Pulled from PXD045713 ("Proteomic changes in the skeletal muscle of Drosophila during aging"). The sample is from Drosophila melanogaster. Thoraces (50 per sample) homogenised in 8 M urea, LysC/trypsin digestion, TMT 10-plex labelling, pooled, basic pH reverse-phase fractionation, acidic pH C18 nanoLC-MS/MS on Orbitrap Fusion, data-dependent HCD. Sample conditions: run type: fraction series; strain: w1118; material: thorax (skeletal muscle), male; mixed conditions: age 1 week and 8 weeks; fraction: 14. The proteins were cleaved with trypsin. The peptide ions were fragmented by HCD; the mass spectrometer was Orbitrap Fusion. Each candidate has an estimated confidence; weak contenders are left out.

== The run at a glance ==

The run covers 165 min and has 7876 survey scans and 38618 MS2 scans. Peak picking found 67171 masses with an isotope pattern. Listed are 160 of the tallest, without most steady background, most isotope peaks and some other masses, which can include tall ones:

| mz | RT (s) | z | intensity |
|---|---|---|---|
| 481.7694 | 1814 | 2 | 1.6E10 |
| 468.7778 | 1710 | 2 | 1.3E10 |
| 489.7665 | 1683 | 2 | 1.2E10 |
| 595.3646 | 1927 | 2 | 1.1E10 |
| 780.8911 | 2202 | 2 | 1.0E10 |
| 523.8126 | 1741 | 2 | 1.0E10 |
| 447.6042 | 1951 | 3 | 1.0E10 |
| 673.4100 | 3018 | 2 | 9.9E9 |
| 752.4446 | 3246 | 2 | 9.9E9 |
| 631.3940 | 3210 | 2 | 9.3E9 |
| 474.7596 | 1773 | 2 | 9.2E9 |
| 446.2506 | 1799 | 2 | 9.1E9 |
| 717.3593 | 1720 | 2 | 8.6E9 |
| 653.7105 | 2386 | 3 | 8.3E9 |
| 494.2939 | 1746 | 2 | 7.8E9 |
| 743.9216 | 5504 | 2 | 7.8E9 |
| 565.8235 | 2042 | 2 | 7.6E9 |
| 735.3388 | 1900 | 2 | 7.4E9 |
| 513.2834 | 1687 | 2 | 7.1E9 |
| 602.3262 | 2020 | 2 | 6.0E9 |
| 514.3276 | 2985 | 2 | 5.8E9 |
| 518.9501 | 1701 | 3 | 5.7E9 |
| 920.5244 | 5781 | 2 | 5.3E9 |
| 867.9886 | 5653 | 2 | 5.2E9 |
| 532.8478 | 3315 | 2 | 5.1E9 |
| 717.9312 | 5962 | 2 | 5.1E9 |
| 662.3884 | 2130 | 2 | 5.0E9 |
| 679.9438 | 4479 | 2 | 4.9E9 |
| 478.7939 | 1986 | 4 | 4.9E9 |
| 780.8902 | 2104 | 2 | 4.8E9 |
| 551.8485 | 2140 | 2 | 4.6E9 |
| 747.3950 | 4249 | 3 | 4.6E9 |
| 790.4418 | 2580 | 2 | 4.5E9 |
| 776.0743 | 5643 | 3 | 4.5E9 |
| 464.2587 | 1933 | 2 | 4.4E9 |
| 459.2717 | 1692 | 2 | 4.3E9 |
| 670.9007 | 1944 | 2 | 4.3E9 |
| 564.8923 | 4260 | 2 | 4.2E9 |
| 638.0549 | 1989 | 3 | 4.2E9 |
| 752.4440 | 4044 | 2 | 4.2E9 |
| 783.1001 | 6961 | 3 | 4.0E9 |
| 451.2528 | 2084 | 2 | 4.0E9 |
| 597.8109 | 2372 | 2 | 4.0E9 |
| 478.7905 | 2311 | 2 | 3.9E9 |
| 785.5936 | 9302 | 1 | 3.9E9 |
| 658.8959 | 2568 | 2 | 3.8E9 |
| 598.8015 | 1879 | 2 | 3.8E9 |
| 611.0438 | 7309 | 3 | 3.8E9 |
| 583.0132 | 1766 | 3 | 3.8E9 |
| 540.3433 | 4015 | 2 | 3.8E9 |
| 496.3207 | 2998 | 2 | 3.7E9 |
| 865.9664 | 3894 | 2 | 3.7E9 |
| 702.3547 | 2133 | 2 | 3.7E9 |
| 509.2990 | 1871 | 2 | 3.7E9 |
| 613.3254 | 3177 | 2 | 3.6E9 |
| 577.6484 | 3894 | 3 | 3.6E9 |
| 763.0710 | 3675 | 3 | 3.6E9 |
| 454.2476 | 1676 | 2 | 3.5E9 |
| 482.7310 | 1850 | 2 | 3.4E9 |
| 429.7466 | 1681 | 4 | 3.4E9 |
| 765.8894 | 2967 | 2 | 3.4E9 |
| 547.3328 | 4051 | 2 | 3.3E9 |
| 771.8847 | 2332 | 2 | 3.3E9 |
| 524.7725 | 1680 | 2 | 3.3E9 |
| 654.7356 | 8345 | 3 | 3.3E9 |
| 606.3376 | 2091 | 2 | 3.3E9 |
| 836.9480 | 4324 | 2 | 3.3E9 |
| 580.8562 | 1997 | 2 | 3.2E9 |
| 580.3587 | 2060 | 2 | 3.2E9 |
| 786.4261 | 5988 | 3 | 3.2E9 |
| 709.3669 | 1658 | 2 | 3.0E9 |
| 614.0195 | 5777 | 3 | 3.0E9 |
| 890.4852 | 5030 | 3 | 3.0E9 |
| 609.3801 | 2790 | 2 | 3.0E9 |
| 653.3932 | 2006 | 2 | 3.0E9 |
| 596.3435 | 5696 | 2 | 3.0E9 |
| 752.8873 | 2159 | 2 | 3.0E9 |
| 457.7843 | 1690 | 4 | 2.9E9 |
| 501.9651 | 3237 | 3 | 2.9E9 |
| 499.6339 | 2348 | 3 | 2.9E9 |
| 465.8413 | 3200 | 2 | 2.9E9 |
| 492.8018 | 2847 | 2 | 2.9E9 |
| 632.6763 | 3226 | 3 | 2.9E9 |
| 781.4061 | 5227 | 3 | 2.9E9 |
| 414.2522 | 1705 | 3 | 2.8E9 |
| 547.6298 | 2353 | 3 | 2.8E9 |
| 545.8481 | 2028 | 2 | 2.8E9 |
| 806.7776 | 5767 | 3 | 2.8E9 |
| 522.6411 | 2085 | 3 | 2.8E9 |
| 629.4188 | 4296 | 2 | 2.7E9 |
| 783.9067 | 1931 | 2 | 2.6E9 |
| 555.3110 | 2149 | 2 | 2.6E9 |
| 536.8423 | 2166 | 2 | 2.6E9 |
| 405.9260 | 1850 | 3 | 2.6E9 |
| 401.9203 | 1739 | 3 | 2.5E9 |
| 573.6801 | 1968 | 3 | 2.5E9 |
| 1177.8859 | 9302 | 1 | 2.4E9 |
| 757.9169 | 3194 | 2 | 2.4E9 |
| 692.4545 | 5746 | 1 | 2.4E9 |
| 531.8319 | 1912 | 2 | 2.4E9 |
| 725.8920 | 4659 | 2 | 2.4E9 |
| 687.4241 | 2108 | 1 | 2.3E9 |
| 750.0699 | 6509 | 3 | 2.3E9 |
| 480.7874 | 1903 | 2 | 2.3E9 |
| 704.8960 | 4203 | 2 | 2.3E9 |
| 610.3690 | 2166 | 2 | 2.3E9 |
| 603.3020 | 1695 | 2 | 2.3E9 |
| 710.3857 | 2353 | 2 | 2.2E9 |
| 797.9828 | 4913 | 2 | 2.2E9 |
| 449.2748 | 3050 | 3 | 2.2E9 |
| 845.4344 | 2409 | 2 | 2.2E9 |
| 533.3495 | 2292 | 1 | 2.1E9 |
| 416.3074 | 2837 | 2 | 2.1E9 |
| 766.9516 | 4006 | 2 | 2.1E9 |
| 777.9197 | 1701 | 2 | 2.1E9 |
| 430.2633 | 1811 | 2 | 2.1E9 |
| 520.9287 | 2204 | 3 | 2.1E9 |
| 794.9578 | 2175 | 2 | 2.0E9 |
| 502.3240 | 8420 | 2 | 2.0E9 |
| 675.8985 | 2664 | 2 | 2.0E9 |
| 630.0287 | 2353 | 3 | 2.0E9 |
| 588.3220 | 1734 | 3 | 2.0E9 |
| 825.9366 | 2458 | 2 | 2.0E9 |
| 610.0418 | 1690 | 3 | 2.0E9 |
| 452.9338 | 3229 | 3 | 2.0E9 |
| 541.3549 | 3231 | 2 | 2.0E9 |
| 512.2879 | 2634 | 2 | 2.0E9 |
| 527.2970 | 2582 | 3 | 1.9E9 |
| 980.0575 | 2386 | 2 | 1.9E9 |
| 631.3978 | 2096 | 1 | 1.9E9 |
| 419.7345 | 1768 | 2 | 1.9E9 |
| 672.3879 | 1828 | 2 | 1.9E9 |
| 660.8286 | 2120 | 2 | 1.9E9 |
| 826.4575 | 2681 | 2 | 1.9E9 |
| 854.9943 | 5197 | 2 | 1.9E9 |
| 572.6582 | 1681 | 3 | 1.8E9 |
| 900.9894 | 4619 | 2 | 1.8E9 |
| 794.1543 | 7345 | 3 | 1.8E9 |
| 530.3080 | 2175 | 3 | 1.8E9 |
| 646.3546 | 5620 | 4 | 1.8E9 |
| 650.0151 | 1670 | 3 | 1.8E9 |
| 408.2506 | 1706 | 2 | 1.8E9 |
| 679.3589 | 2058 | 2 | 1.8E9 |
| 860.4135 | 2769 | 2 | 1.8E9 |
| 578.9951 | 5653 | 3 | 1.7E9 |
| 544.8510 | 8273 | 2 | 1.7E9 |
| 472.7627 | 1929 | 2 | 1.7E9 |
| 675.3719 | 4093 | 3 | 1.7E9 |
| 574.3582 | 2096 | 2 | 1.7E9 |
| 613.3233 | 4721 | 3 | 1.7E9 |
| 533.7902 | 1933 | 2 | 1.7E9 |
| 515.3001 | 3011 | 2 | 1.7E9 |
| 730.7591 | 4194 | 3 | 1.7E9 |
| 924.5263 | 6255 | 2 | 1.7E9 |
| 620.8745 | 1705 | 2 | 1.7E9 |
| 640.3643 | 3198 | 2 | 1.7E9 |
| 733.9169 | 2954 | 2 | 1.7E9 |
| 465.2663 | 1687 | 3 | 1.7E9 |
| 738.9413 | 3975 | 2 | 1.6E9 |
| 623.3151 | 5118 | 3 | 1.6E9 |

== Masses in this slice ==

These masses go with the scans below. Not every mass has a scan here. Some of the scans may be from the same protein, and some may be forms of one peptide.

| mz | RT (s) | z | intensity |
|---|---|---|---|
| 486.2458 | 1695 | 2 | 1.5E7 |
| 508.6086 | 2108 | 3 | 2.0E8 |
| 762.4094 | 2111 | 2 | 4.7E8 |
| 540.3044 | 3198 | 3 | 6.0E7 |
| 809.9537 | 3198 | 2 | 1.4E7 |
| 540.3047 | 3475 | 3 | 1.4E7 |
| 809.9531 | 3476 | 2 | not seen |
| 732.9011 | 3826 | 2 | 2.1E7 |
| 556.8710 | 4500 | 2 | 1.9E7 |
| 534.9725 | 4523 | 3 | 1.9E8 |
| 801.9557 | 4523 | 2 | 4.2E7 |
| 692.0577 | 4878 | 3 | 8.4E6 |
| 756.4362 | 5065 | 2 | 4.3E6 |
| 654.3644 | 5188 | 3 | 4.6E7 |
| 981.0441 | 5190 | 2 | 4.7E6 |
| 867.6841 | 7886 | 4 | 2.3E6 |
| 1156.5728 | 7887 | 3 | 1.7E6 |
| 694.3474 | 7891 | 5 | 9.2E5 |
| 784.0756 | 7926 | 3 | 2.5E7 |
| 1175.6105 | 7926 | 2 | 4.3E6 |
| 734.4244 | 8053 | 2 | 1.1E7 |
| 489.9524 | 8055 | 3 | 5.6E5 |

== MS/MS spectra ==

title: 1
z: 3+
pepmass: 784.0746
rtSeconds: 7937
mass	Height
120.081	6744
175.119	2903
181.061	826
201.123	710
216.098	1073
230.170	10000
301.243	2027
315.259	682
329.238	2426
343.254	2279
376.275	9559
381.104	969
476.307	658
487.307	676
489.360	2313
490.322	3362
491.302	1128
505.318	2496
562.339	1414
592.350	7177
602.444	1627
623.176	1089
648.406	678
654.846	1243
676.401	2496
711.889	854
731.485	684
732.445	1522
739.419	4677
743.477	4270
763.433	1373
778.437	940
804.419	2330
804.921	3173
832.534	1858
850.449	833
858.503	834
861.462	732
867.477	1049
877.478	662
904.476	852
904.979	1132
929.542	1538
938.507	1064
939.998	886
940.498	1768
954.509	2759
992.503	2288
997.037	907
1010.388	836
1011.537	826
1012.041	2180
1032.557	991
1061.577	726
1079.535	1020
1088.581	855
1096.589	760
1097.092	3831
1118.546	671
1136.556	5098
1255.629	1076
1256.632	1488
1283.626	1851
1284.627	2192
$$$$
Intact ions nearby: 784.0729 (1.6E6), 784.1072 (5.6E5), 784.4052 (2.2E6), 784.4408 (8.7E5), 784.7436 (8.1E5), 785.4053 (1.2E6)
Matched peaks:
  230.170 whole tag
  376.275 y(1)
  592.350 y(3)
  120.081 imm F
  1136.556 b(8)
  739.419 y(4)
  490.322 b(2)
  954.509 y(6)
  505.318 y(2)
  676.401 b(3)
  992.503 b(6)
  343.254 b(1)
  1284.627 b(9) 13C
  1283.626 b(9)
  1256.632 a(9) 13C
  763.433 b(4)
  1255.629 a(9)
  216.098 int. SQ
  867.477 y(5)
  1079.535 b(7)
  850.449 y(5)-NH3
  201.123 int. LS
  315.259 a(1)
  648.406 a(3)
  487.307 y(2)-H2O
  1118.546 b(8)-H2O
  877.478 b(5)
Possible identities:
#1 [TMT6plex]-LFWSNDSGFLSQFSEK[TMT6plex] 99%
From: Probable phenylalanine--tRNA ligase, mitochondrial (PheRS-m, O16129)

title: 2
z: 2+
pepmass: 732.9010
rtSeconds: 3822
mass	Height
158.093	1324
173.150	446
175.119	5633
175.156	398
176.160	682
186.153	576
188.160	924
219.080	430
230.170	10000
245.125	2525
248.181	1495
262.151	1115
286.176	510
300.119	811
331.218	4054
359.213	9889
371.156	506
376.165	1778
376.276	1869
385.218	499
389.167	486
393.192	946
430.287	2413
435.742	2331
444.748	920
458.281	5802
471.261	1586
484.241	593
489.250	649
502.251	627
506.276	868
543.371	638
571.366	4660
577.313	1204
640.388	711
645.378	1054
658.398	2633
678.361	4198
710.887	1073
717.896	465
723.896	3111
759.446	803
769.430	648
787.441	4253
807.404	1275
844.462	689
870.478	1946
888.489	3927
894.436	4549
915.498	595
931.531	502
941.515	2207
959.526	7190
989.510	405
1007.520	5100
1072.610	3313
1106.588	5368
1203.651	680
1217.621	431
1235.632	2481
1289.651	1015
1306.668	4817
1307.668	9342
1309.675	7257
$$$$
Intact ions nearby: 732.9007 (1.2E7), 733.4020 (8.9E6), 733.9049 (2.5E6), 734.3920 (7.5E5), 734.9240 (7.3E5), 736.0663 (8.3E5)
Matched peaks:
  230.170 whole tag
  359.213 b(1)
  959.526 b(7)
  458.281 b(2)
  175.119 y(1)
  1106.588 y(10)
  1007.520 y(9)
  571.366 b(3)
  894.436 y(8)
  787.441 b(5)
  678.361 y(6)
  331.218 a(1)
  888.489 b(6)
  1072.610 b(8)
  723.896 precursor-H2O++
  658.398 b(4)
  245.125 y(2)-NH3
  430.287 a(2)
  941.515 b(7)-H2O
  870.478 b(6)-H2O
  376.165 y(3)-NH3
  158.093 y(1)-NH3
  807.404 y(7)
  577.313 y(5)
  262.151 y(2)
  393.192 y(3)
  506.276 y(4)
  759.446 a(5)
  640.388 b(4)-H2O
  1203.651 b(9)
  489.250 y(4)-NH3
  769.430 b(5)-H2O
  543.371 a(3)
  286.176 int. TAL
  931.531 a(7)
  389.167 int. SETA
  219.080 int. MS
  989.510 y(9)-H2O
Possible identities:
#1 [TMT6plex]-EVLSETALMSR 99%
From: Angiotensin-converting enzyme (Ance-4-RA, E1NZB7)

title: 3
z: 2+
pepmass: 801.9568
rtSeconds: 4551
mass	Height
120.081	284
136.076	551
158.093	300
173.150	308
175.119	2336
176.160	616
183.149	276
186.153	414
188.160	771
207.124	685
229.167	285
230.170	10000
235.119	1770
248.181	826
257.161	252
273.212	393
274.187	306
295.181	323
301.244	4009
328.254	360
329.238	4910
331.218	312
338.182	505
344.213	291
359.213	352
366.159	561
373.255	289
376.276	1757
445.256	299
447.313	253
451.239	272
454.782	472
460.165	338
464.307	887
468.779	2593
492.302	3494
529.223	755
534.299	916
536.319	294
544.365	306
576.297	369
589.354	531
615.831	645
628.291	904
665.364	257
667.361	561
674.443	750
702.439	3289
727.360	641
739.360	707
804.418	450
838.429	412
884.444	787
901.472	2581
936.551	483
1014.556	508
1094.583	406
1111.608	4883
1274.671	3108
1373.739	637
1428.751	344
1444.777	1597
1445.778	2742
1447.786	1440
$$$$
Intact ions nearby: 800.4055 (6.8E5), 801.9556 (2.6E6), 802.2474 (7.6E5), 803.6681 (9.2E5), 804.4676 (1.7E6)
Matched peaks:
  230.170 whole tag
  329.238 b(1)
  1111.608 y(9)
  301.244 a(1)
  492.302 b(2)
  702.439 b(4)
  1274.671 y(10)
  468.779 b(6)++
  901.472 y(7)
  175.119 y(1)
  235.119 int. PH
  534.299 b(7)++
  628.291 int. PHMYV
  464.307 a(2)
  884.444 y(7)-NH3
  529.223 int. PHMY
  674.443 a(4)
  739.360 int. PLPHMY
  207.124 int. PH-CO
  615.831 b(8)++
  727.360 int. PHMYVV
  366.159 int. PHM
  667.361 y(5)
  136.076 imm Y
  589.354 b(3)
  1014.556 y(8)
  936.551 b(6)
  804.418 y(6)
  1094.583 y(9)-NH3
  576.297 int. PLPHM
  274.187 y(2)
  158.093 y(1)-NH3
  445.256 int. PLPH
  536.319 y(4)
  373.255 y(3)
  451.239 y(7)++
  665.364 b(9)++
  257.161 y(2)-NH3
Possible identities:
#1 [TMT6plex]-VYPLPHMYVVR 99%
From: Succinate dehydrogenase [ubiquinone] iron-sulfur subunit, mitochondrial (SdhB, P21914)

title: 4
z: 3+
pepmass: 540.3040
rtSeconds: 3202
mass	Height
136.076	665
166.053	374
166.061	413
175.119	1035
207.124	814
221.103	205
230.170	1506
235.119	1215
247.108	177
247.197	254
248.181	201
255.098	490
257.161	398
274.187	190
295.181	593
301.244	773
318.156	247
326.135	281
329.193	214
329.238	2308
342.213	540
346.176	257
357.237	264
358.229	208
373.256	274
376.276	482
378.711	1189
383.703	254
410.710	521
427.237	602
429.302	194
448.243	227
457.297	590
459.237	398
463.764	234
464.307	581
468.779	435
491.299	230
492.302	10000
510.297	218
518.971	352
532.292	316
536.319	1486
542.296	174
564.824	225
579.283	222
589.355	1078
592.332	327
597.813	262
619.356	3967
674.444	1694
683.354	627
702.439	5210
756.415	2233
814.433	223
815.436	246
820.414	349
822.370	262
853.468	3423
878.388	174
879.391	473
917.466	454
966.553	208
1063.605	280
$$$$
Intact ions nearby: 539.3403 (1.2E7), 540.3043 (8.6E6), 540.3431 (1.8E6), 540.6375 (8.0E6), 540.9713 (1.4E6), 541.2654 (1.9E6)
Relative to scan 3, this peptide measures about 15.99 Da heavier. The peaks in common include scan 3's b(2), b(3), b(4), b(6)++, y(1), y(2), y(3) and y(4). Shifted by that mass, divided by the ion's charge: that scan's b(7)++ to 542.296, y(5) to 683.354, y(6) to 820.414, y(7) to 917.466, y(7)++ to 459.237.
Matched peaks:
  492.302 b(2)
  702.439 b(4)
  619.356 y(5)-CH4SO
  853.468 y(7)-CH4SO
  329.238 b(1)
  756.415 y(6)-CH4SO
  674.444 a(4)
  230.170 whole tag
  536.319 y(4)
  235.119 int. PH
  378.711 y(6)-CH4SO++
  589.355 b(3)
  175.119 y(1)
  207.124 int. PH-CO
  301.244 a(1)
  136.076 imm Y
  683.354 y(5)
  427.237 y(7)-CH4SO++
  464.307 a(2)
  410.710 y(6)++
  917.466 y(7)
  468.779 b(6)++
  257.161 y(2)-NH3
  459.237 y(7)++
  518.971 precursor-CH4SO+++
  820.414 y(6)
  1063.605 y(9)-CH4SO
  373.256 y(3)
  966.553 y(8)-CH4SO
  274.187 y(2)
  542.296 b(7)++
Possible identities:
#1 [TMT6plex]-VYPLPHM[Oxidation]YVVR 99%
From: Succinate dehydrogenase [ubiquinone] iron-sulfur subunit, mitochondrial (SdhB, P21914)

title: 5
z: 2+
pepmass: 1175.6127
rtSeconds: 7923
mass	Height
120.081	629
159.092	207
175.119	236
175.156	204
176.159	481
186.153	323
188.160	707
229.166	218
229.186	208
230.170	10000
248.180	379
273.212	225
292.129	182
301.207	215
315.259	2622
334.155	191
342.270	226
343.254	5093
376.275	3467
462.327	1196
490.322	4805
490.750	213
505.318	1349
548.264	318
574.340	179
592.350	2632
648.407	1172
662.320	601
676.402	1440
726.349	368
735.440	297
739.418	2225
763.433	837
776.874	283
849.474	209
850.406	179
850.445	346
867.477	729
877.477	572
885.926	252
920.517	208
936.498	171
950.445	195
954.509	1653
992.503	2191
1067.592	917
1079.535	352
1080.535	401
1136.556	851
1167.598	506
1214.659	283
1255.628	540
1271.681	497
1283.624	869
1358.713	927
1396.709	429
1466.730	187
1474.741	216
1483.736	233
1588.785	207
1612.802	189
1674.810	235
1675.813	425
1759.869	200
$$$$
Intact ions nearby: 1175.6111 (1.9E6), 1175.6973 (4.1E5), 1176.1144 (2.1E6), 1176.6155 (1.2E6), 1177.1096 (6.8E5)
The same neutral mass as scan 1, in a different charge state and at about the same time. Shared peaks include scan 1's b(8), b(9), y(1), y(2), y(3), y(4), y(5) and y(6).
Matched peaks:
  230.170 whole tag
  343.254 b(1)
  490.322 b(2)
  376.275 y(1)
  592.350 y(3)
  315.259 a(1)
  739.418 y(4)
  992.503 b(6)
  954.509 y(6)
  676.402 b(3)
  505.318 y(2)
  462.327 a(2)
  648.407 a(3)
  1358.713 y(10)
  1067.592 y(7)
  1283.624 b(9)
  1136.556 b(8)
  763.433 b(4)
  867.477 y(5)
  120.081 imm F
  877.477 b(5)
  1255.628 a(9)
  1271.681 y(9)
  1396.709 b(10)
  1675.813 y(13) 13C
  1080.535 b(7) 13C
  1079.535 b(7)
  850.445 y(5)-NH3
  735.440 a(4)
  1214.659 y(8)
  1674.810 y(13)
  1483.736 b(11)
  159.092 imm W
  334.155 int. FW
  292.129 int. SGF
  574.340 y(3)-H2O
  936.498 y(6)-H2O
Possible identities:
#1 [TMT6plex]-LFWSNDSGFLSQFSEK[TMT6plex] 99%
From: Probable phenylalanine--tRNA ligase, mitochondrial (PheRS-m, O16129)

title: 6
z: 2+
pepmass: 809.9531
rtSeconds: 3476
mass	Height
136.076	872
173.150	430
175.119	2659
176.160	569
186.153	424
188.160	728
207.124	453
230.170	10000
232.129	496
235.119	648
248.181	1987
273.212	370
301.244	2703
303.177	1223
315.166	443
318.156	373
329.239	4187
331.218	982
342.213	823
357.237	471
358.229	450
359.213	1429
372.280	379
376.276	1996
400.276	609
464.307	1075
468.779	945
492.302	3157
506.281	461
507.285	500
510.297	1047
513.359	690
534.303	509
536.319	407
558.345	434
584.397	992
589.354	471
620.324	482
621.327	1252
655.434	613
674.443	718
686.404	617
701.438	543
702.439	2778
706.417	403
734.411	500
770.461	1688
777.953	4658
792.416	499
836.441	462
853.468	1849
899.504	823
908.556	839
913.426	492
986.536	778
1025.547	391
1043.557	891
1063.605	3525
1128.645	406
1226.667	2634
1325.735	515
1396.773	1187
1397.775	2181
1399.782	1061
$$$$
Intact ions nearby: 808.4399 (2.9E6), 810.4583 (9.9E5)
The same neutral mass as scan 4, in a different charge state, but 5 min later. Recurring here: scan 4's b(1), b(2), b(3), b(4), b(6)++, y(1) and y(4).
Matched peaks:
  230.170 whole tag
  777.953 precursor-CH4SO++
  329.239 b(1)
  1063.605 y(9)-CH4SO
  492.302 b(2)
  702.439 b(4)
  301.244 a(1)
  175.119 y(1)
  1226.667 y(10)-CH4SO
  853.468 y(7)-CH4SO
  464.307 a(2)
  468.779 b(6)++
  136.076 imm Y
  674.443 a(4)
  589.354 b(3)
  536.319 y(4)
Possible identities:
#1 [TMT6plex]-VYPLPHM[Oxidation]YVVR 99%
From: Succinate dehydrogenase [ubiquinone] iron-sulfur subunit, mitochondrial (SdhB, P21914)

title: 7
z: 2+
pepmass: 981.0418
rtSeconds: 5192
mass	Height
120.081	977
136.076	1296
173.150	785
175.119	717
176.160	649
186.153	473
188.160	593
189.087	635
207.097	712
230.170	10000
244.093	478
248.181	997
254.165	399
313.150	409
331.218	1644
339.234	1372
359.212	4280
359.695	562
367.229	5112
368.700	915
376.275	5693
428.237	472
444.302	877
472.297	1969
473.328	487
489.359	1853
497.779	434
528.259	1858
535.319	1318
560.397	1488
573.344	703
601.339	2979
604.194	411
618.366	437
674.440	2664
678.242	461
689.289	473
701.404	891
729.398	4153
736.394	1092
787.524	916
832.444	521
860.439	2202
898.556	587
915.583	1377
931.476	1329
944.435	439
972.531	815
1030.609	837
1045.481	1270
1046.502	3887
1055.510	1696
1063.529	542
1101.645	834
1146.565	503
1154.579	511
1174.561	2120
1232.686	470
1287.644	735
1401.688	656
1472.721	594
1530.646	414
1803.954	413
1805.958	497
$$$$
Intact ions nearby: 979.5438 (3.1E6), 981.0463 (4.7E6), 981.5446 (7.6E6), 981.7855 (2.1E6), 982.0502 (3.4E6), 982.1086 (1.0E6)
Matched peaks:
  230.170 whole tag
  376.275 y(1)
  359.212 b(1)
  729.398 b(4)
  1046.502 b(7)
  601.339 b(3)
  674.440 y(4)
  860.439 b(5)
  1174.561 b(8)
  472.297 b(2)
  489.359 y(2)
  331.218 a(1)
  560.397 y(3)
  915.583 y(6)
  931.476 b(6)
  736.394 y(11)-H2O++
  787.524 y(5)
  701.404 a(4)
  444.302 a(2)
  1030.609 y(7)
  1101.645 y(8)
  972.531 precursor-NH3++
  1287.644 b(9)
  573.344 a(3)
  1401.688 b(10)
  1472.721 b(11)
  898.556 y(6)-NH3
  832.444 a(5)
  1146.565 a(8)
  244.093 int. DQ
  1232.686 y(9)
Possible identities:
#1 [TMT6plex]-EIEQMADQINAIK[TMT6plex] 99%
From: FI04003p (CG1371-RA, B9EQR0)

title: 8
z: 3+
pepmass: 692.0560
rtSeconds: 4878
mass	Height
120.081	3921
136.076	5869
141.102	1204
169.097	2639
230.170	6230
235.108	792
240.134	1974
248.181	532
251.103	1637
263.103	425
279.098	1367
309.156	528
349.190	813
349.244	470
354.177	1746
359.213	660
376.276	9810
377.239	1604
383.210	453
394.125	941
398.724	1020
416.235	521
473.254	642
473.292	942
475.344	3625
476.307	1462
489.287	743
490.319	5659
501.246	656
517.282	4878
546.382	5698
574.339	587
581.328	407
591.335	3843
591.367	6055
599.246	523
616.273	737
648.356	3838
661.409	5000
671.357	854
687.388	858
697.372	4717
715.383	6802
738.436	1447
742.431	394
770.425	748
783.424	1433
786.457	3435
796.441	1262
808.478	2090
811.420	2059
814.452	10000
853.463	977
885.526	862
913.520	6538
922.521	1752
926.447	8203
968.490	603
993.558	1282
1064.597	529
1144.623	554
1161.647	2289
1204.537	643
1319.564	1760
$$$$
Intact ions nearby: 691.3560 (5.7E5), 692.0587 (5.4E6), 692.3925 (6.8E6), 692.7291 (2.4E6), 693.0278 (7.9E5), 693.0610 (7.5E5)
Matched peaks:
  814.452 b(6)
  376.276 y(1)
  715.383 b(5)
  913.520 b(7)
  230.170 whole tag
  546.382 y(3)
  661.409 y(4)
  517.282 b(3)
  697.372 b(5)-H2O
  120.081 imm F
  475.344 y(2)
  786.457 a(6)
  169.097 int. PA
  1161.647 y(9)
  808.478 y(5)
  240.134 int. PAA
  922.521 y(6)
  354.177 int. PAAN
  993.558 y(7)
  796.441 b(6)-H2O
  141.102 int. PA-CO
  885.526 a(7)
  687.388 a(5)
  235.108 int. FD-CO
  489.287 a(3)
  616.273 int. PAANFD
  359.213 b(1)
  501.246 int. PAANF
  1144.623 y(9)-NH3
  1064.597 y(8)
  416.235 b(2)
  263.103 int. FD
  581.328 y(9)++
Possible identities:
#1 [TMT6plex]-EGTPTVVPAANFDAVK[TMT6plex] 99%
From: Annexin B11 (AnxB11, Q9VXG4)

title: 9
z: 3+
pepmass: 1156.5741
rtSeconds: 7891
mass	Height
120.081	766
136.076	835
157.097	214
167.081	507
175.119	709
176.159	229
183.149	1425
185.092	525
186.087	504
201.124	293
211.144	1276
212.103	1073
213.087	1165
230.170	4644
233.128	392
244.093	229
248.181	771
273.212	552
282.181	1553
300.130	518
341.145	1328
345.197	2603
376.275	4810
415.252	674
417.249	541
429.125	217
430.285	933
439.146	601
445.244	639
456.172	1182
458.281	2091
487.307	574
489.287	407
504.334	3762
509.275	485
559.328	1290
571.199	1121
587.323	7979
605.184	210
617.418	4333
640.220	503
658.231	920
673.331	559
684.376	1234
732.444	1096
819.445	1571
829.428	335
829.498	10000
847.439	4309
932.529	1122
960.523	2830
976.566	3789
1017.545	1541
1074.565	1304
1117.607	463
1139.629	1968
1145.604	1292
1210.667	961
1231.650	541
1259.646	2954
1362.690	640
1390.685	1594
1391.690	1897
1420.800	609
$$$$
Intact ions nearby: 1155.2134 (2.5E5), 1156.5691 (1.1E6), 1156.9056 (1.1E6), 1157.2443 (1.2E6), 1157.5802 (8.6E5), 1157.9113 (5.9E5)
Matched peaks:
  829.498 y(5)
  587.323 b(3)
  376.275 y(1)
  230.170 whole tag
  617.418 y(3)
  847.439 b(5)
  976.566 y(6)
  504.334 y(2)
  1259.646 b(10)
  960.523 b(6)
  345.197 b(1)
  458.281 b(2)
  1139.629 y(7)
  1391.690 b(11) 13C
  1390.685 b(11)
  819.445 a(5)
  282.181 int. PLA
  1017.545 b(7)
  183.149 int. PL-CO
  341.145 int. PNE
  1074.565 b(8)
  1145.604 b(9)
  559.328 a(3)
  211.144 int. PL
  684.376 b(4)
  456.172 int. PNED
  213.087 int. PD
  932.529 a(6)
  571.199 int. PNEDD
  732.444 y(4)
  212.103 int. PN
  1210.667 y(8)
  430.285 a(2)
  658.231 int. PNEDDS
  136.076 imm Y
  120.081 imm F
  415.252 y(5)++
  1362.690 a(11)
  445.244 int. PLAY
  1420.800 y(10)
  487.307 y(2)-NH3
  1231.650 a(10)
  185.092 int. SP
  300.130 int. GGAN
  167.081 int. SP-H2O
  186.087 int. AN
  1117.607 a(9)
  829.428 b(5)-H2O
  244.093 int. NE
  157.097 int. SP-CO
Possible identities:
#1 [TMT6plex]-DIEPYLGGANMPNEDDSPLAYFPDIQK[TMT6plex] 99%
From: Angiotensin-converting enzyme (Ance-4-RA, E1NZB7)

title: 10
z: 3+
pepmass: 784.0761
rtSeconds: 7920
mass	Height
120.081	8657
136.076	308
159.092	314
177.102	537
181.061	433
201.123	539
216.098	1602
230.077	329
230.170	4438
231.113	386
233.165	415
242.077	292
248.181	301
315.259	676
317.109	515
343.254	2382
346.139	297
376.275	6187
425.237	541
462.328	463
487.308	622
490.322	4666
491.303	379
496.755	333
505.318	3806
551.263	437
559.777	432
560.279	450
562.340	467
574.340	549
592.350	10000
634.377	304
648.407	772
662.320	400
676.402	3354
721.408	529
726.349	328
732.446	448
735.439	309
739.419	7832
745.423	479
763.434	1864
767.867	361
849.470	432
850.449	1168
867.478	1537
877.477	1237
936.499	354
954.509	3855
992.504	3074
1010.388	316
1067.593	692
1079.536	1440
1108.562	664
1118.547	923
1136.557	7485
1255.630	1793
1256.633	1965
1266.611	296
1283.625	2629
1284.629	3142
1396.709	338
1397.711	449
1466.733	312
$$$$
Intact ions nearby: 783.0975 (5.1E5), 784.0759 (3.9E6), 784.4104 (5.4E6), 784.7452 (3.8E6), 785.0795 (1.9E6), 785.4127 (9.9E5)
The same neutral mass as scan 5, at another charge and at about the same time. Recurring here: that scan's b(10), y(1), y(2), y(3), y(4), y(5), y(6) and y(7).
Matched peaks:
  592.350 y(3)
  120.081 imm F
  739.419 y(4)
  1136.557 b(8)
  376.275 y(1)
  490.322 b(2)
  230.170 whole tag
  954.509 y(6)
  505.318 y(2)
  676.402 b(3)
  1284.629 b(9) 13C
  992.504 b(6)
  1283.625 b(9)
  343.254 b(1)
  1256.633 a(9) 13C
  763.434 b(4)
  1255.630 a(9)
  216.098 int. SQ
  867.478 y(5)
  1079.536 b(7)
  877.477 b(5)
  850.449 y(5)-NH3
  1118.547 b(8)-H2O
  648.407 a(3)
  1067.593 y(7)
  315.259 a(1)
  1108.562 a(8)
  487.308 y(2)-H2O
  574.340 y(3)-H2O
  425.237 y(5)-H2O++
  201.123 int. LS
  721.408 y(4)-H2O
  317.109 int. SND
  745.423 b(4)-H2O
  462.328 a(2)
  1397.711 b(10) 13C
  849.470 y(5)-H2O
  936.499 y(6)-H2O
  1396.709 b(10)
  230.077 int. ND
  159.092 imm W
  735.439 a(4)
  1266.611 b(9)-NH3
Possible identities:
#1 [TMT6plex]-LFWSNDSGFLSQFSEK[TMT6plex] 99%
From: Probable phenylalanine--tRNA ligase, mitochondrial (PheRS-m, O16129)

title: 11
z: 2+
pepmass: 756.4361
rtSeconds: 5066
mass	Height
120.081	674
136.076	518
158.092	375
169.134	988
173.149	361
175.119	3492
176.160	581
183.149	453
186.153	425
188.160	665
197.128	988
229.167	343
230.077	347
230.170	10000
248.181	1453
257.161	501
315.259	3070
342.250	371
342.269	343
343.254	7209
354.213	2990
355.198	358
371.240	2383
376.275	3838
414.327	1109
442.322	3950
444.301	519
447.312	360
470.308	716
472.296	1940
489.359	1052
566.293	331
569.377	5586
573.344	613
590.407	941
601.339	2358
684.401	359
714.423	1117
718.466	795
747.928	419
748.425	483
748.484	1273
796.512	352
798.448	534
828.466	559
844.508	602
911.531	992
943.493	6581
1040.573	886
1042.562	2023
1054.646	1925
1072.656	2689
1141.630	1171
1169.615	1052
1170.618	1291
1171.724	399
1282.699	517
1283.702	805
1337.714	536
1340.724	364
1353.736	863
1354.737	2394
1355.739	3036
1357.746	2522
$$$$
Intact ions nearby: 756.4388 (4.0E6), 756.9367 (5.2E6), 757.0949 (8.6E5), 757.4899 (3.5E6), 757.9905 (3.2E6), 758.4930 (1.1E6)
Matched peaks:
  230.170 whole tag
  343.254 b(1)
  943.493 b(6)
  569.377 y(5)
  175.119 y(1)
  315.259 a(1)
  354.213 y(3)-NH3
  371.240 y(3)
  601.339 b(3)
  1042.562 b(7)
  472.296 b(2)
  1170.618 y(10) 13C
  1141.630 b(8)
  714.423 b(4)
  1169.615 y(10)
  911.531 y(8)
  197.128 int. VP
  169.134 int. VP-CO
  1040.573 y(9)
  470.308 y(4)
  573.344 a(3)
  828.466 b(5)
  798.448 y(7)
  444.301 a(2)
  257.161 y(2)-NH3
  748.425 precursor-NH3++ 13C
  747.928 precursor-NH3++
  158.092 y(1)-NH3
  684.401 y(6)
  230.077 int. ND
Possible identities:
#1 [TMT6plex]-LEELNDVVPVR 99%
From: LD24014p (Wdr33, Q9VNG2)

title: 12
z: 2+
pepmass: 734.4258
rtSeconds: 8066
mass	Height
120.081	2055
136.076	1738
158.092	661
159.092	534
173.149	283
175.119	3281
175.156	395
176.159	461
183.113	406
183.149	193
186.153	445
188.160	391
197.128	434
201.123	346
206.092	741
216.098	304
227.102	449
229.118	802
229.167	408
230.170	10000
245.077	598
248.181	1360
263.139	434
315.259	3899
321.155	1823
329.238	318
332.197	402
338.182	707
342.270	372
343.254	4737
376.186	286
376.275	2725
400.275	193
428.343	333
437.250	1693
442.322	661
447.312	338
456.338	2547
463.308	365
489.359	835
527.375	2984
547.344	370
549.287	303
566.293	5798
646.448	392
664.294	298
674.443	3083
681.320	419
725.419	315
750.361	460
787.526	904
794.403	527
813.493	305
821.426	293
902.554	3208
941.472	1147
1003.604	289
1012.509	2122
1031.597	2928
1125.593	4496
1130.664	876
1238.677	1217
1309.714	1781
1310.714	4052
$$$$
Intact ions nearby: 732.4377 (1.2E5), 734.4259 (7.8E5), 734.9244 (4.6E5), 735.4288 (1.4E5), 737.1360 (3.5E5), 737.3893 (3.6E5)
Matched peaks:
  230.170 whole tag
  566.293 y(4)
  343.254 b(1)
  1125.593 y(9)
  315.259 a(1)
  175.119 y(1)
  902.554 b(6)
  674.443 b(4)
  527.375 b(3)
  1031.597 b(7)
  456.338 b(2)
  1012.509 y(8)
  120.081 imm F
  321.155 y(2)-NH3
  136.076 imm Y
  437.250 y(3)
  941.472 y(7)
  787.526 b(5)
  1130.664 b(8)
  229.118 int. ID
  338.182 y(2)
  158.092 y(1)-NH3
  245.077 int. DE
  794.403 y(6)
  263.139 int. VY
  681.320 y(5)
  332.197 int. LAF
  646.448 a(4)
  201.123 int. ID-CO
  428.343 a(2)
  725.419 precursor-H2O++
  664.294 y(5)-NH3
  1003.604 a(7)
  376.186 int. FID
Possible identities:
#1 [TMT6plex]-ILAFIDEVYR 99%
From: Serine/threonine-protein phosphatase rdgC (rdgC, P40421)

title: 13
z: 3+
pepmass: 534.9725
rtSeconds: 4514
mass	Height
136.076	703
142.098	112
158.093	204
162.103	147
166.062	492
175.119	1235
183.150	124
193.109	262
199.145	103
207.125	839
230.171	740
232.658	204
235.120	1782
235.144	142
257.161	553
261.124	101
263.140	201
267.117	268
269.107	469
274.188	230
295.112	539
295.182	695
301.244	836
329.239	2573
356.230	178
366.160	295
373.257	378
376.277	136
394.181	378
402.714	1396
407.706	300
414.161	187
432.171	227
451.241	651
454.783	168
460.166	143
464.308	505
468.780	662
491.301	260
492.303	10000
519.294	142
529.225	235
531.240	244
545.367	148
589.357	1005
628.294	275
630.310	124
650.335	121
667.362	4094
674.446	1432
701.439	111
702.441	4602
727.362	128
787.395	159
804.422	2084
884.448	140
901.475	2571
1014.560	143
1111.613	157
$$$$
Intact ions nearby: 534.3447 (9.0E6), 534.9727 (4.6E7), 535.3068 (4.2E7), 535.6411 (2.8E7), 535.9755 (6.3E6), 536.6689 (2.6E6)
The same neutral mass as scan 3, in a different charge state. Shared peaks include that scan's y(2), y(3), y(5), y(6), y(7), y(7)++, y(8) and y(9).
Matched peaks:
  492.303 b(2)
  702.441 b(4)
  667.362 y(5)
  329.239 b(1)
  901.475 y(7)
  804.422 y(6)
  235.120 int. PH
  674.446 a(4)
  402.714 y(6)++
  175.119 y(1)
  589.357 b(3)
  207.125 int. PH-CO
  301.244 a(1)
  230.171 whole tag
  136.076 imm Y
  468.780 b(6)++
  451.241 y(7)++
  257.161 y(2)-NH3
  295.112 int. MY
  464.308 a(2)
  269.107 int. HM
  394.181 int. MYV
  373.257 y(3)
  366.160 int. PHM
  628.294 int. PHMYV
  267.117 int. MY-CO
  531.240 int. HMYV
  529.225 int. PHMY
  274.188 y(2)
  432.171 int. HMY
  158.093 y(1)-NH3
  263.140 int. YV
  356.230 y(3)-NH3
  787.395 y(6)-NH3
  1111.613 y(9)
  1014.560 y(8)
  519.294 y(4)-NH3
  235.144 int. YV-CO
  884.448 y(7)-NH3
  727.362 int. PHMYVV
  650.335 y(5)-NH3
  199.145 int. VV
  261.124 int. YP
Possible identities:
#1 [TMT6plex]-VYPLPHMYVVR 99%
From: Succinate dehydrogenase [ubiquinone] iron-sulfur subunit, mitochondrial (SdhB, P21914)

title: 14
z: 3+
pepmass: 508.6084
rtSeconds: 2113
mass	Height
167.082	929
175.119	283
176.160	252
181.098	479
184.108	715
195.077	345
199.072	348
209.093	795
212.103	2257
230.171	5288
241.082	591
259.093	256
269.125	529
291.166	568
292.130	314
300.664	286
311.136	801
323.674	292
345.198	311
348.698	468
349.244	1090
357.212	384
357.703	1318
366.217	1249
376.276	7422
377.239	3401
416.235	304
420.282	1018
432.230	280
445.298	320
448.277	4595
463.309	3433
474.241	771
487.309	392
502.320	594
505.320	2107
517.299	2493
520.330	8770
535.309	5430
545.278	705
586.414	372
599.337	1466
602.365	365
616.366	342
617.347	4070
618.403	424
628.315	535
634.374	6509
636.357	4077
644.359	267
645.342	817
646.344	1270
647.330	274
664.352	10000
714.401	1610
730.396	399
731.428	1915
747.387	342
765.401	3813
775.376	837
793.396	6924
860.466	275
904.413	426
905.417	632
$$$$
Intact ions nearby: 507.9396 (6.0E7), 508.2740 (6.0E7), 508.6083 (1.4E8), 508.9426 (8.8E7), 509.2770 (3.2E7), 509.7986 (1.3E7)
Matched peaks:
  664.352 b(4)
  520.330 y(3)
  376.276 y(1)
  793.396 b(5)
  634.374 y(4)
  535.309 b(3)
  230.171 whole tag
  448.277 b(2)
  636.357 a(4)
  617.347 y(4)-NH3
  765.401 a(5)
  463.309 y(2)
  377.239 b(1)
  517.299 b(3)-H2O
  212.103 int. PN
  731.428 y(5)
  714.401 y(5)-NH3
  357.703 y(5)-NH3++
  646.344 b(4)-H2O
  366.217 y(5)++
  349.244 a(1)
  420.282 a(2)
  184.108 int. PN-CO
  502.320 y(3)-H2O
  241.082 int. EE-H2O
  269.125 int. PNG
  357.212 y(5)-H2O++
  616.366 y(4)-H2O
  445.298 y(2)-H2O
  860.466 y(6)
  259.093 int. EE
Possible identities:
#1 [TMT6plex]-FASEEPNGSK[TMT6plex] 99%
From: Uncharacterized protein (BcDNA:RE21592, A0A0B4KI23)

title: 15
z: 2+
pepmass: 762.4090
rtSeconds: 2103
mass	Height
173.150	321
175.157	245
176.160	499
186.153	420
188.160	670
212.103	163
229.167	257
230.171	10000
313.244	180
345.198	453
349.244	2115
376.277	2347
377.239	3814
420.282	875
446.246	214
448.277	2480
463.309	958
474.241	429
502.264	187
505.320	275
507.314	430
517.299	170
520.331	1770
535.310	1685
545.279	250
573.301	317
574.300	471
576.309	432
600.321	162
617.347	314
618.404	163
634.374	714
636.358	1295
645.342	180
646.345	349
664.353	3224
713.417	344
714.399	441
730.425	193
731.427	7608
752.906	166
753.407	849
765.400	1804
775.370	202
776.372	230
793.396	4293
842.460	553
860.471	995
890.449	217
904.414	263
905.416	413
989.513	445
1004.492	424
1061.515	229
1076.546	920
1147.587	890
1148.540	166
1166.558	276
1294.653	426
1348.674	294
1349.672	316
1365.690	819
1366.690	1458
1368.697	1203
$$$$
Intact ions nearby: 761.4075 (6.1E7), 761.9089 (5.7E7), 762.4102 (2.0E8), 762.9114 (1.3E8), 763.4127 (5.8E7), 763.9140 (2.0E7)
The same neutral mass as scan 14, at another charge and at about the same time. The peaks in common include that scan's b(4), b(5), y(1), y(2), y(3), y(4), y(5) and y(6).
Matched peaks:
  230.171 whole tag
  731.427 y(5)
  793.396 b(5)
  377.239 b(1)
  664.353 b(4)
  448.277 b(2)
  376.277 y(1)
  349.244 a(1)
  765.400 a(5)
  520.331 y(3)
  535.310 b(3)
  636.358 a(4)
  860.471 y(6)
  463.309 y(2)
  1076.546 y(8)
  1147.587 y(9)
  420.282 a(2)
  753.407 precursor-H2O++
  634.374 y(4)
  842.460 y(6)-H2O
  574.300 y(9)++
  989.513 y(7)
  714.399 y(5)-NH3
  507.314 a(3)
  1004.492 b(7)
  646.345 b(4)-H2O
  713.417 y(5)-H2O
  617.347 y(4)-NH3
  1061.515 b(8)
  890.449 b(6)
  517.299 b(3)-H2O
  1148.540 b(9)
  212.103 int. PN
Possible identities:
#1 [TMT6plex]-FASEEPNGSK[TMT6plex] 99%
From: Uncharacterized protein (BcDNA:RE21592, A0A0B4KI23)
Apparently also in the isolation window: [TMT6plex]-DEATEEIEK[TMT6plex]/2 at m/z 761.41, with b(2) 474.241, y(2) 505.320, b(3) 545.279, y(3) 618.404, b(5) 775.370, b(6) 904.414

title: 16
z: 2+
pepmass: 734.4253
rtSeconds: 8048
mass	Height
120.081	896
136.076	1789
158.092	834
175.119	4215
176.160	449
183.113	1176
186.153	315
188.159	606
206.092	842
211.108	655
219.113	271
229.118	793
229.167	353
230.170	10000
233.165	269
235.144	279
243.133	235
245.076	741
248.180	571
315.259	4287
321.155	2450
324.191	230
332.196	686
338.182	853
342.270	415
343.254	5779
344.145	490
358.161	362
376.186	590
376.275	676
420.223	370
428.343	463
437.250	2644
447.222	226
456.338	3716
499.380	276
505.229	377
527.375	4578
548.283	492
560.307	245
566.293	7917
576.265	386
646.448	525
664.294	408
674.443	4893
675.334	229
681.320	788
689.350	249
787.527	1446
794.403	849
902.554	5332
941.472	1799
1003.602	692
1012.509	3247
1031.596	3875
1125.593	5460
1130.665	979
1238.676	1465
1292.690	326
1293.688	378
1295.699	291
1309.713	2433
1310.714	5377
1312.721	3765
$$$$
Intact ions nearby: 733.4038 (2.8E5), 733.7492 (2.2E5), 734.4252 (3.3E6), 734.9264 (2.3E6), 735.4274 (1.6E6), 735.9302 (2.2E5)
Same precursor as scan 12 and at about the same time. Shared peaks include that scan's y(2), y(3), y(4), y(5), y(6), y(7), y(8) and y(9).
Matched peaks:
  230.170 whole tag
  566.293 y(4)
  343.254 b(1)
  1125.593 y(9)
  902.554 b(6)
  674.443 b(4)
  527.375 b(3)
  315.259 a(1)
  175.119 y(1)
  1031.596 b(7)
  456.338 b(2)
  1012.509 y(8)
  437.250 y(3)
  321.155 y(2)-NH3
  941.472 y(7)
  136.076 imm Y
  787.527 b(5)
  1130.665 b(8)
  120.081 imm F
  338.182 y(2)
  794.403 y(6)
  158.092 y(1)-NH3
  229.118 int. ID
  681.320 y(5)
  245.076 int. DE
  1003.602 a(7)
  332.196 int. LAF
  376.186 int. FID
  646.448 a(4)
  548.283 y(4)-H2O
  344.145 int. DEV
  428.343 a(2)
  664.294 y(5)-NH3
  505.229 int. FIDE
  420.223 y(3)-NH3
  358.161 int. IDE
  499.380 a(3)
  219.113 int. AF
  447.222 int. AFID
Possible identities:
#1 [TMT6plex]-ILAFIDEVYR 99%
From: Serine/threonine-protein phosphatase rdgC (rdgC, P40421)

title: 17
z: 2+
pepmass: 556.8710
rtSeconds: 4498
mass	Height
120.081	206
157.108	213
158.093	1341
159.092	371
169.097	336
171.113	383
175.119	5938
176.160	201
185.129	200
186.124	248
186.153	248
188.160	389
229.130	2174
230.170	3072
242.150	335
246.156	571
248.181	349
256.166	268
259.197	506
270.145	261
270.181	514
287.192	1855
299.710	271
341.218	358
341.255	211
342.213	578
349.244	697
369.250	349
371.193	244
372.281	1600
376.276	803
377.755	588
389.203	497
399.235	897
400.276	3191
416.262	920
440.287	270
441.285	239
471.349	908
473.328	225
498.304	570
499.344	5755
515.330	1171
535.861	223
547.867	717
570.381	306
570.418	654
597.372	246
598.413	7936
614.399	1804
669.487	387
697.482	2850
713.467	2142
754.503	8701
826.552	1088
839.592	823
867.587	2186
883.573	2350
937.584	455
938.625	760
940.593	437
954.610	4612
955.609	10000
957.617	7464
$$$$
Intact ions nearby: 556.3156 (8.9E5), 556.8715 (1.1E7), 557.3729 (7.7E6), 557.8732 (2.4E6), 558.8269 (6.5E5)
Matched peaks:
  754.503 b(6)
  598.413 b(4)
  175.119 y(1)
  499.344 b(3)
  400.276 b(2)
  230.170 whole tag
  697.482 b(5)
  867.587 b(7)
  229.130 y(2)-NH3
  713.467 y(7)
  287.192 b(1)
  614.399 y(6)
  372.281 a(2)
  158.093 y(1)-NH3
  515.330 y(5)
  826.552 y(8)
  416.262 y(4)
  471.349 a(3)
  399.235 y(4)-NH3
  839.592 a(7)
  938.625 b(8)
  547.867 precursor-H2O++
  570.418 a(4)
  342.213 y(3)-NH3
  246.156 y(2)
  498.304 y(5)-NH3
  270.181 int. VGL
  259.197 a(1)
  669.487 a(5)
  171.113 int. GL
  341.218 int. VGLA
  369.250 int. VVGL
  242.150 int. GLA
  256.166 int. VVG
  597.372 y(6)-NH3
  157.108 y(1)-H2O
  185.129 int. LA
Possible identities:
#1 [TMT6plex]-GLVVVGLAR 99%
From: RH17287p (Dmel\CG9360, Q9VYU9)

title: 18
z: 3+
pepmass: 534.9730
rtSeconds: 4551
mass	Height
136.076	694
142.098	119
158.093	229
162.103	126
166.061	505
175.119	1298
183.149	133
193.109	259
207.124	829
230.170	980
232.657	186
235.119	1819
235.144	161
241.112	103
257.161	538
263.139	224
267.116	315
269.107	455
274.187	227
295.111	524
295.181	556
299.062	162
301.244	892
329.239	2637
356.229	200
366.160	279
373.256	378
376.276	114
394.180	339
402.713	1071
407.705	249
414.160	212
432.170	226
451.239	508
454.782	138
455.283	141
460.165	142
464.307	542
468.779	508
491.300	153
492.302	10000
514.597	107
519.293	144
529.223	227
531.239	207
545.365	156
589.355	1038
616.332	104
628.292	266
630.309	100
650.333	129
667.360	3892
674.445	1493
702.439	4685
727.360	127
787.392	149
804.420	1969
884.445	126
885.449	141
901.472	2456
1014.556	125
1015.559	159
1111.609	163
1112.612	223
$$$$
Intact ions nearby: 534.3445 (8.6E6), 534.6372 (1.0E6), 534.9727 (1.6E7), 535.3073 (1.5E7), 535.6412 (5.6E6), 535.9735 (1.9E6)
The same precursor as scan 13. Shared peaks include scan 13's y(3), y(5), y(6), y(6)++, y(7), y(7)++, y(8) and y(9).
Matched peaks:
  492.302 b(2)
  702.439 b(4)
  667.360 y(5)
  329.239 b(1)
  901.472 y(7)
  804.420 y(6)
  235.119 int. PH
  674.445 a(4)
  175.119 y(1)
  402.713 y(6)++
  589.355 b(3)
  230.170 whole tag
  301.244 a(1)
  207.124 int. PH-CO
  136.076 imm Y
  464.307 a(2)
  257.161 y(2)-NH3
  295.111 int. MY
  468.779 b(6)++
  451.239 y(7)++
  269.107 int. HM
  373.256 y(3)
  394.180 int. MYV
  267.116 int. MY-CO
  366.160 int. PHM
  628.292 int. PHMYV
  158.093 y(1)-NH3
  274.187 y(2)
  529.223 int. PHMY
  432.170 int. HMY
  263.139 int. YV
  1112.612 y(9) 13C
  531.239 int. HMYV
  356.229 y(3)-NH3
  1111.609 y(9)
  235.144 int. YV-CO
  1015.559 y(8) 13C
  787.392 y(6)-NH3
  519.293 y(4)-NH3
  885.449 y(7)-NH3 13C
  650.333 y(5)-NH3
  727.360 int. PHMYVV
  884.445 y(7)-NH3
  1014.556 y(8)
  241.112 int. HM-CO
Possible identities:
#1 [TMT6plex]-VYPLPHMYVVR 99%
From: Succinate dehydrogenase [ubiquinone] iron-sulfur subunit, mitochondrial (SdhB, P21914)

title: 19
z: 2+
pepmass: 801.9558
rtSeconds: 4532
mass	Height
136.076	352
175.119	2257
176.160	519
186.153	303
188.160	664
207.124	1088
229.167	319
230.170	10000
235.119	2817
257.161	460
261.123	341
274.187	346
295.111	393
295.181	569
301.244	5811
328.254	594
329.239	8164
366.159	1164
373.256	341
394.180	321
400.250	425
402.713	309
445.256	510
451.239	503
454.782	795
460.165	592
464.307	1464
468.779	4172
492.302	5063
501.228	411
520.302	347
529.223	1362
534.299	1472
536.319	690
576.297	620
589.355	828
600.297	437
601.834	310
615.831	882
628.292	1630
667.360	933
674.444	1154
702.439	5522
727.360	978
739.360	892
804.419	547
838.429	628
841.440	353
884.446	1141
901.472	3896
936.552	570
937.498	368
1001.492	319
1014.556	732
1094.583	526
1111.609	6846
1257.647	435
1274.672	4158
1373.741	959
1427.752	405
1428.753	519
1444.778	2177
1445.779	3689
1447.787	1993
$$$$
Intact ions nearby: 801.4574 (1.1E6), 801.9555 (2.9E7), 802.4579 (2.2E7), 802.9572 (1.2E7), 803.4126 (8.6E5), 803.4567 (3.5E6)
The same neutral mass as scan 18, at another charge and at about the same time. Recurring here: scan 18's y(3), y(5), y(6), y(6)++, y(7), y(7)++, y(8) and y(9).
Matched peaks:
  230.170 whole tag
  329.239 b(1)
  1111.609 y(9)
  301.244 a(1)
  702.439 b(4)
  492.302 b(2)
  468.779 b(6)++
  1274.672 y(10)
  901.472 y(7)
  235.119 int. PH
  175.119 y(1)
  628.292 int. PHMYV
  534.299 b(7)++
  464.307 a(2)
  529.223 int. PHMY
  366.159 int. PHM
  674.444 a(4)
  884.446 y(7)-NH3
  207.124 int. PH-CO
  727.360 int. PHMYVV
  667.360 y(5)
  739.360 int. PLPHMY
  615.831 b(8)++
  589.355 b(3)
  1014.556 y(8)
  536.319 y(4)
  576.297 int. PLPHM
  936.552 b(6)
  804.419 y(6)
  1094.583 y(9)-NH3
  445.256 int. PLPH
  451.239 y(7)++
  257.161 y(2)-NH3
  1257.647 y(10)-NH3
  295.111 int. MY
  136.076 imm Y
  274.187 y(2)
  261.123 int. YP
  373.256 y(3)
  394.180 int. MYV
  402.713 y(6)++
Possible identities:
#1 [TMT6plex]-VYPLPHMYVVR 99%
From: Succinate dehydrogenase [ubiquinone] iron-sulfur subunit, mitochondrial (SdhB, P21914)

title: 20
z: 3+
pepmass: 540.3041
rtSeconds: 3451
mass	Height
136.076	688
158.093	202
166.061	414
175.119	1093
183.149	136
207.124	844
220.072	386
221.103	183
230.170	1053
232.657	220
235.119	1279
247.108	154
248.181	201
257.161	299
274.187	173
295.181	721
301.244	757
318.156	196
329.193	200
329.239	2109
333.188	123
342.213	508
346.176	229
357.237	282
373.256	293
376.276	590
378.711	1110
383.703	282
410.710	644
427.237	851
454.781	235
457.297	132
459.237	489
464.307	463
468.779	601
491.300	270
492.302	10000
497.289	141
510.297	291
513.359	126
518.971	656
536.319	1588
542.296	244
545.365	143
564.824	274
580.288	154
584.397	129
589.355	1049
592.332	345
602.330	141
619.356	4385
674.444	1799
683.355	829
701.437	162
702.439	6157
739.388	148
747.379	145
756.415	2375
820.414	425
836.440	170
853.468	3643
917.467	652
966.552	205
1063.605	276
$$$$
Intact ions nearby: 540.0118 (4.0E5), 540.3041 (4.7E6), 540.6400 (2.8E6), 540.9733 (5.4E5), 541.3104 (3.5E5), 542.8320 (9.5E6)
Same precursor as scan 4, but 4 min later. Shared peaks include scan 4's y(2), y(3), y(4), y(5), y(6), y(6)++, y(7) and y(7)++.
Matched peaks:
  492.302 b(2)
  702.439 b(4)
  619.356 y(5)-CH4SO
  853.468 y(7)-CH4SO
  756.415 y(6)-CH4SO
  329.239 b(1)
  674.444 a(4)
  536.319 y(4)
  235.119 int. PH
  378.711 y(6)-CH4SO++
  175.119 y(1)
  230.170 whole tag
  589.355 b(3)
  427.237 y(7)-CH4SO++
  207.124 int. PH-CO
  683.355 y(5)
  301.244 a(1)
  136.076 imm Y
  518.971 precursor-CH4SO+++
  917.467 y(7)
  410.710 y(6)++
  468.779 b(6)++
  459.237 y(7)++
  464.307 a(2)
  820.414 y(6)
  257.161 y(2)-NH3
  373.256 y(3)
  1063.605 y(9)-CH4SO
  542.296 b(7)++
  966.552 y(8)-CH4SO
  158.093 y(1)-NH3
  274.187 y(2)
Possible identities:
#1 [TMT6plex]-VYPLPHM[Oxidation]YVVR 99%
From: Succinate dehydrogenase [ubiquinone] iron-sulfur subunit, mitochondrial (SdhB, P21914)

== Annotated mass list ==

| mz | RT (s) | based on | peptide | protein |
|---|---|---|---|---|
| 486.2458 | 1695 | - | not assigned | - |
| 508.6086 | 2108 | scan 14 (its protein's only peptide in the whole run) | [TMT6plex]-FASEEPNGSK[TMT6plex] | Uncharacterized protein (A0A0B4KI23) (rests on one peptide) |
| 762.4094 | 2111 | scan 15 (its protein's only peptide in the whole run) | [TMT6plex]-FASEEPNGSK[TMT6plex] | Uncharacterized protein (A0A0B4KI23) (rests on one peptide) |
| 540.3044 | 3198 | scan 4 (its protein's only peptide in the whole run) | [TMT6plex]-VYPLPHM[Oxidation]YVVR | SdhB (rests on one peptide) |
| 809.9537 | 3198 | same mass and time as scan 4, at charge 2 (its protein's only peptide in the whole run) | [TMT6plex]-VYPLPHM[Oxidation]YVVR | SdhB (rests on one peptide) |
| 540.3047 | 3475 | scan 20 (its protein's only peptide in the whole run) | [TMT6plex]-VYPLPHM[Oxidation]YVVR | SdhB (rests on one peptide) |
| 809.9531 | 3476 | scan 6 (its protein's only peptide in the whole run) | [TMT6plex]-VYPLPHM[Oxidation]YVVR | SdhB (rests on one peptide) |
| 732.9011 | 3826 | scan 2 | [TMT6plex]-EVLSETALMSR | Ance-4-RA |
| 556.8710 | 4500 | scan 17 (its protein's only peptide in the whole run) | [TMT6plex]-GLVVVGLAR | RH17287p (Q9VYU9) (rests on one peptide) |
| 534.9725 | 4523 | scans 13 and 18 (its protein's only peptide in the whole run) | [TMT6plex]-VYPLPHMYVVR | SdhB (rests on one peptide) |
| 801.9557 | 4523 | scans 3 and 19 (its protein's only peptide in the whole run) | [TMT6plex]-VYPLPHMYVVR | SdhB (rests on one peptide) |
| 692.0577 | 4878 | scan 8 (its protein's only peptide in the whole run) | [TMT6plex]-EGTPTVVPAANFDAVK[TMT6plex] | AnxB11 (rests on one peptide) |
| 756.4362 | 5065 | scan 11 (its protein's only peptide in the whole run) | [TMT6plex]-LEELNDVVPVR | Wdr33 (rests on one peptide) |
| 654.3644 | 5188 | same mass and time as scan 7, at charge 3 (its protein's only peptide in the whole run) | [TMT6plex]-EIEQMADQINAIK[TMT6plex] | FI04003p (B9EQR0) (rests on one peptide) |
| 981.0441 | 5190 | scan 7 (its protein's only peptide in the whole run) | [TMT6plex]-EIEQMADQINAIK[TMT6plex] | FI04003p (B9EQR0) (rests on one peptide) |
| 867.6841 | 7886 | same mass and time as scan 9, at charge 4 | [TMT6plex]-DIEPYLGGANMPNEDDSPLAYFPDIQK[TMT6plex] | Ance-4-RA |
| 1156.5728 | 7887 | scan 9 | [TMT6plex]-DIEPYLGGANMPNEDDSPLAYFPDIQK[TMT6plex] | Ance-4-RA |
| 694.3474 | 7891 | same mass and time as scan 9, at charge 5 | [TMT6plex]-DIEPYLGGANMPNEDDSPLAYFPDIQK[TMT6plex] | Ance-4-RA |
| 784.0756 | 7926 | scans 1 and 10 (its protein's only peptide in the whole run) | [TMT6plex]-LFWSNDSGFLSQFSEK[TMT6plex] | PheRS-m (rests on one peptide) |
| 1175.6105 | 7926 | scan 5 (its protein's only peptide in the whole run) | [TMT6plex]-LFWSNDSGFLSQFSEK[TMT6plex] | PheRS-m (rests on one peptide) |
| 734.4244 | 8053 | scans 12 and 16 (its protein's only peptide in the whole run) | [TMT6plex]-ILAFIDEVYR | rdgC (rests on one peptide) |
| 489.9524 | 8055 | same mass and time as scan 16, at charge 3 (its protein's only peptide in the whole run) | [TMT6plex]-ILAFIDEVYR | rdgC (rests on one peptide) |

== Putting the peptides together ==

- Scans 2 and 9: 2 peptides of Angiotensin-converting enzyme (Ance-4-RA, E1NZB7). These scans cover residues 153-179 and 439-449 of its 629 residues.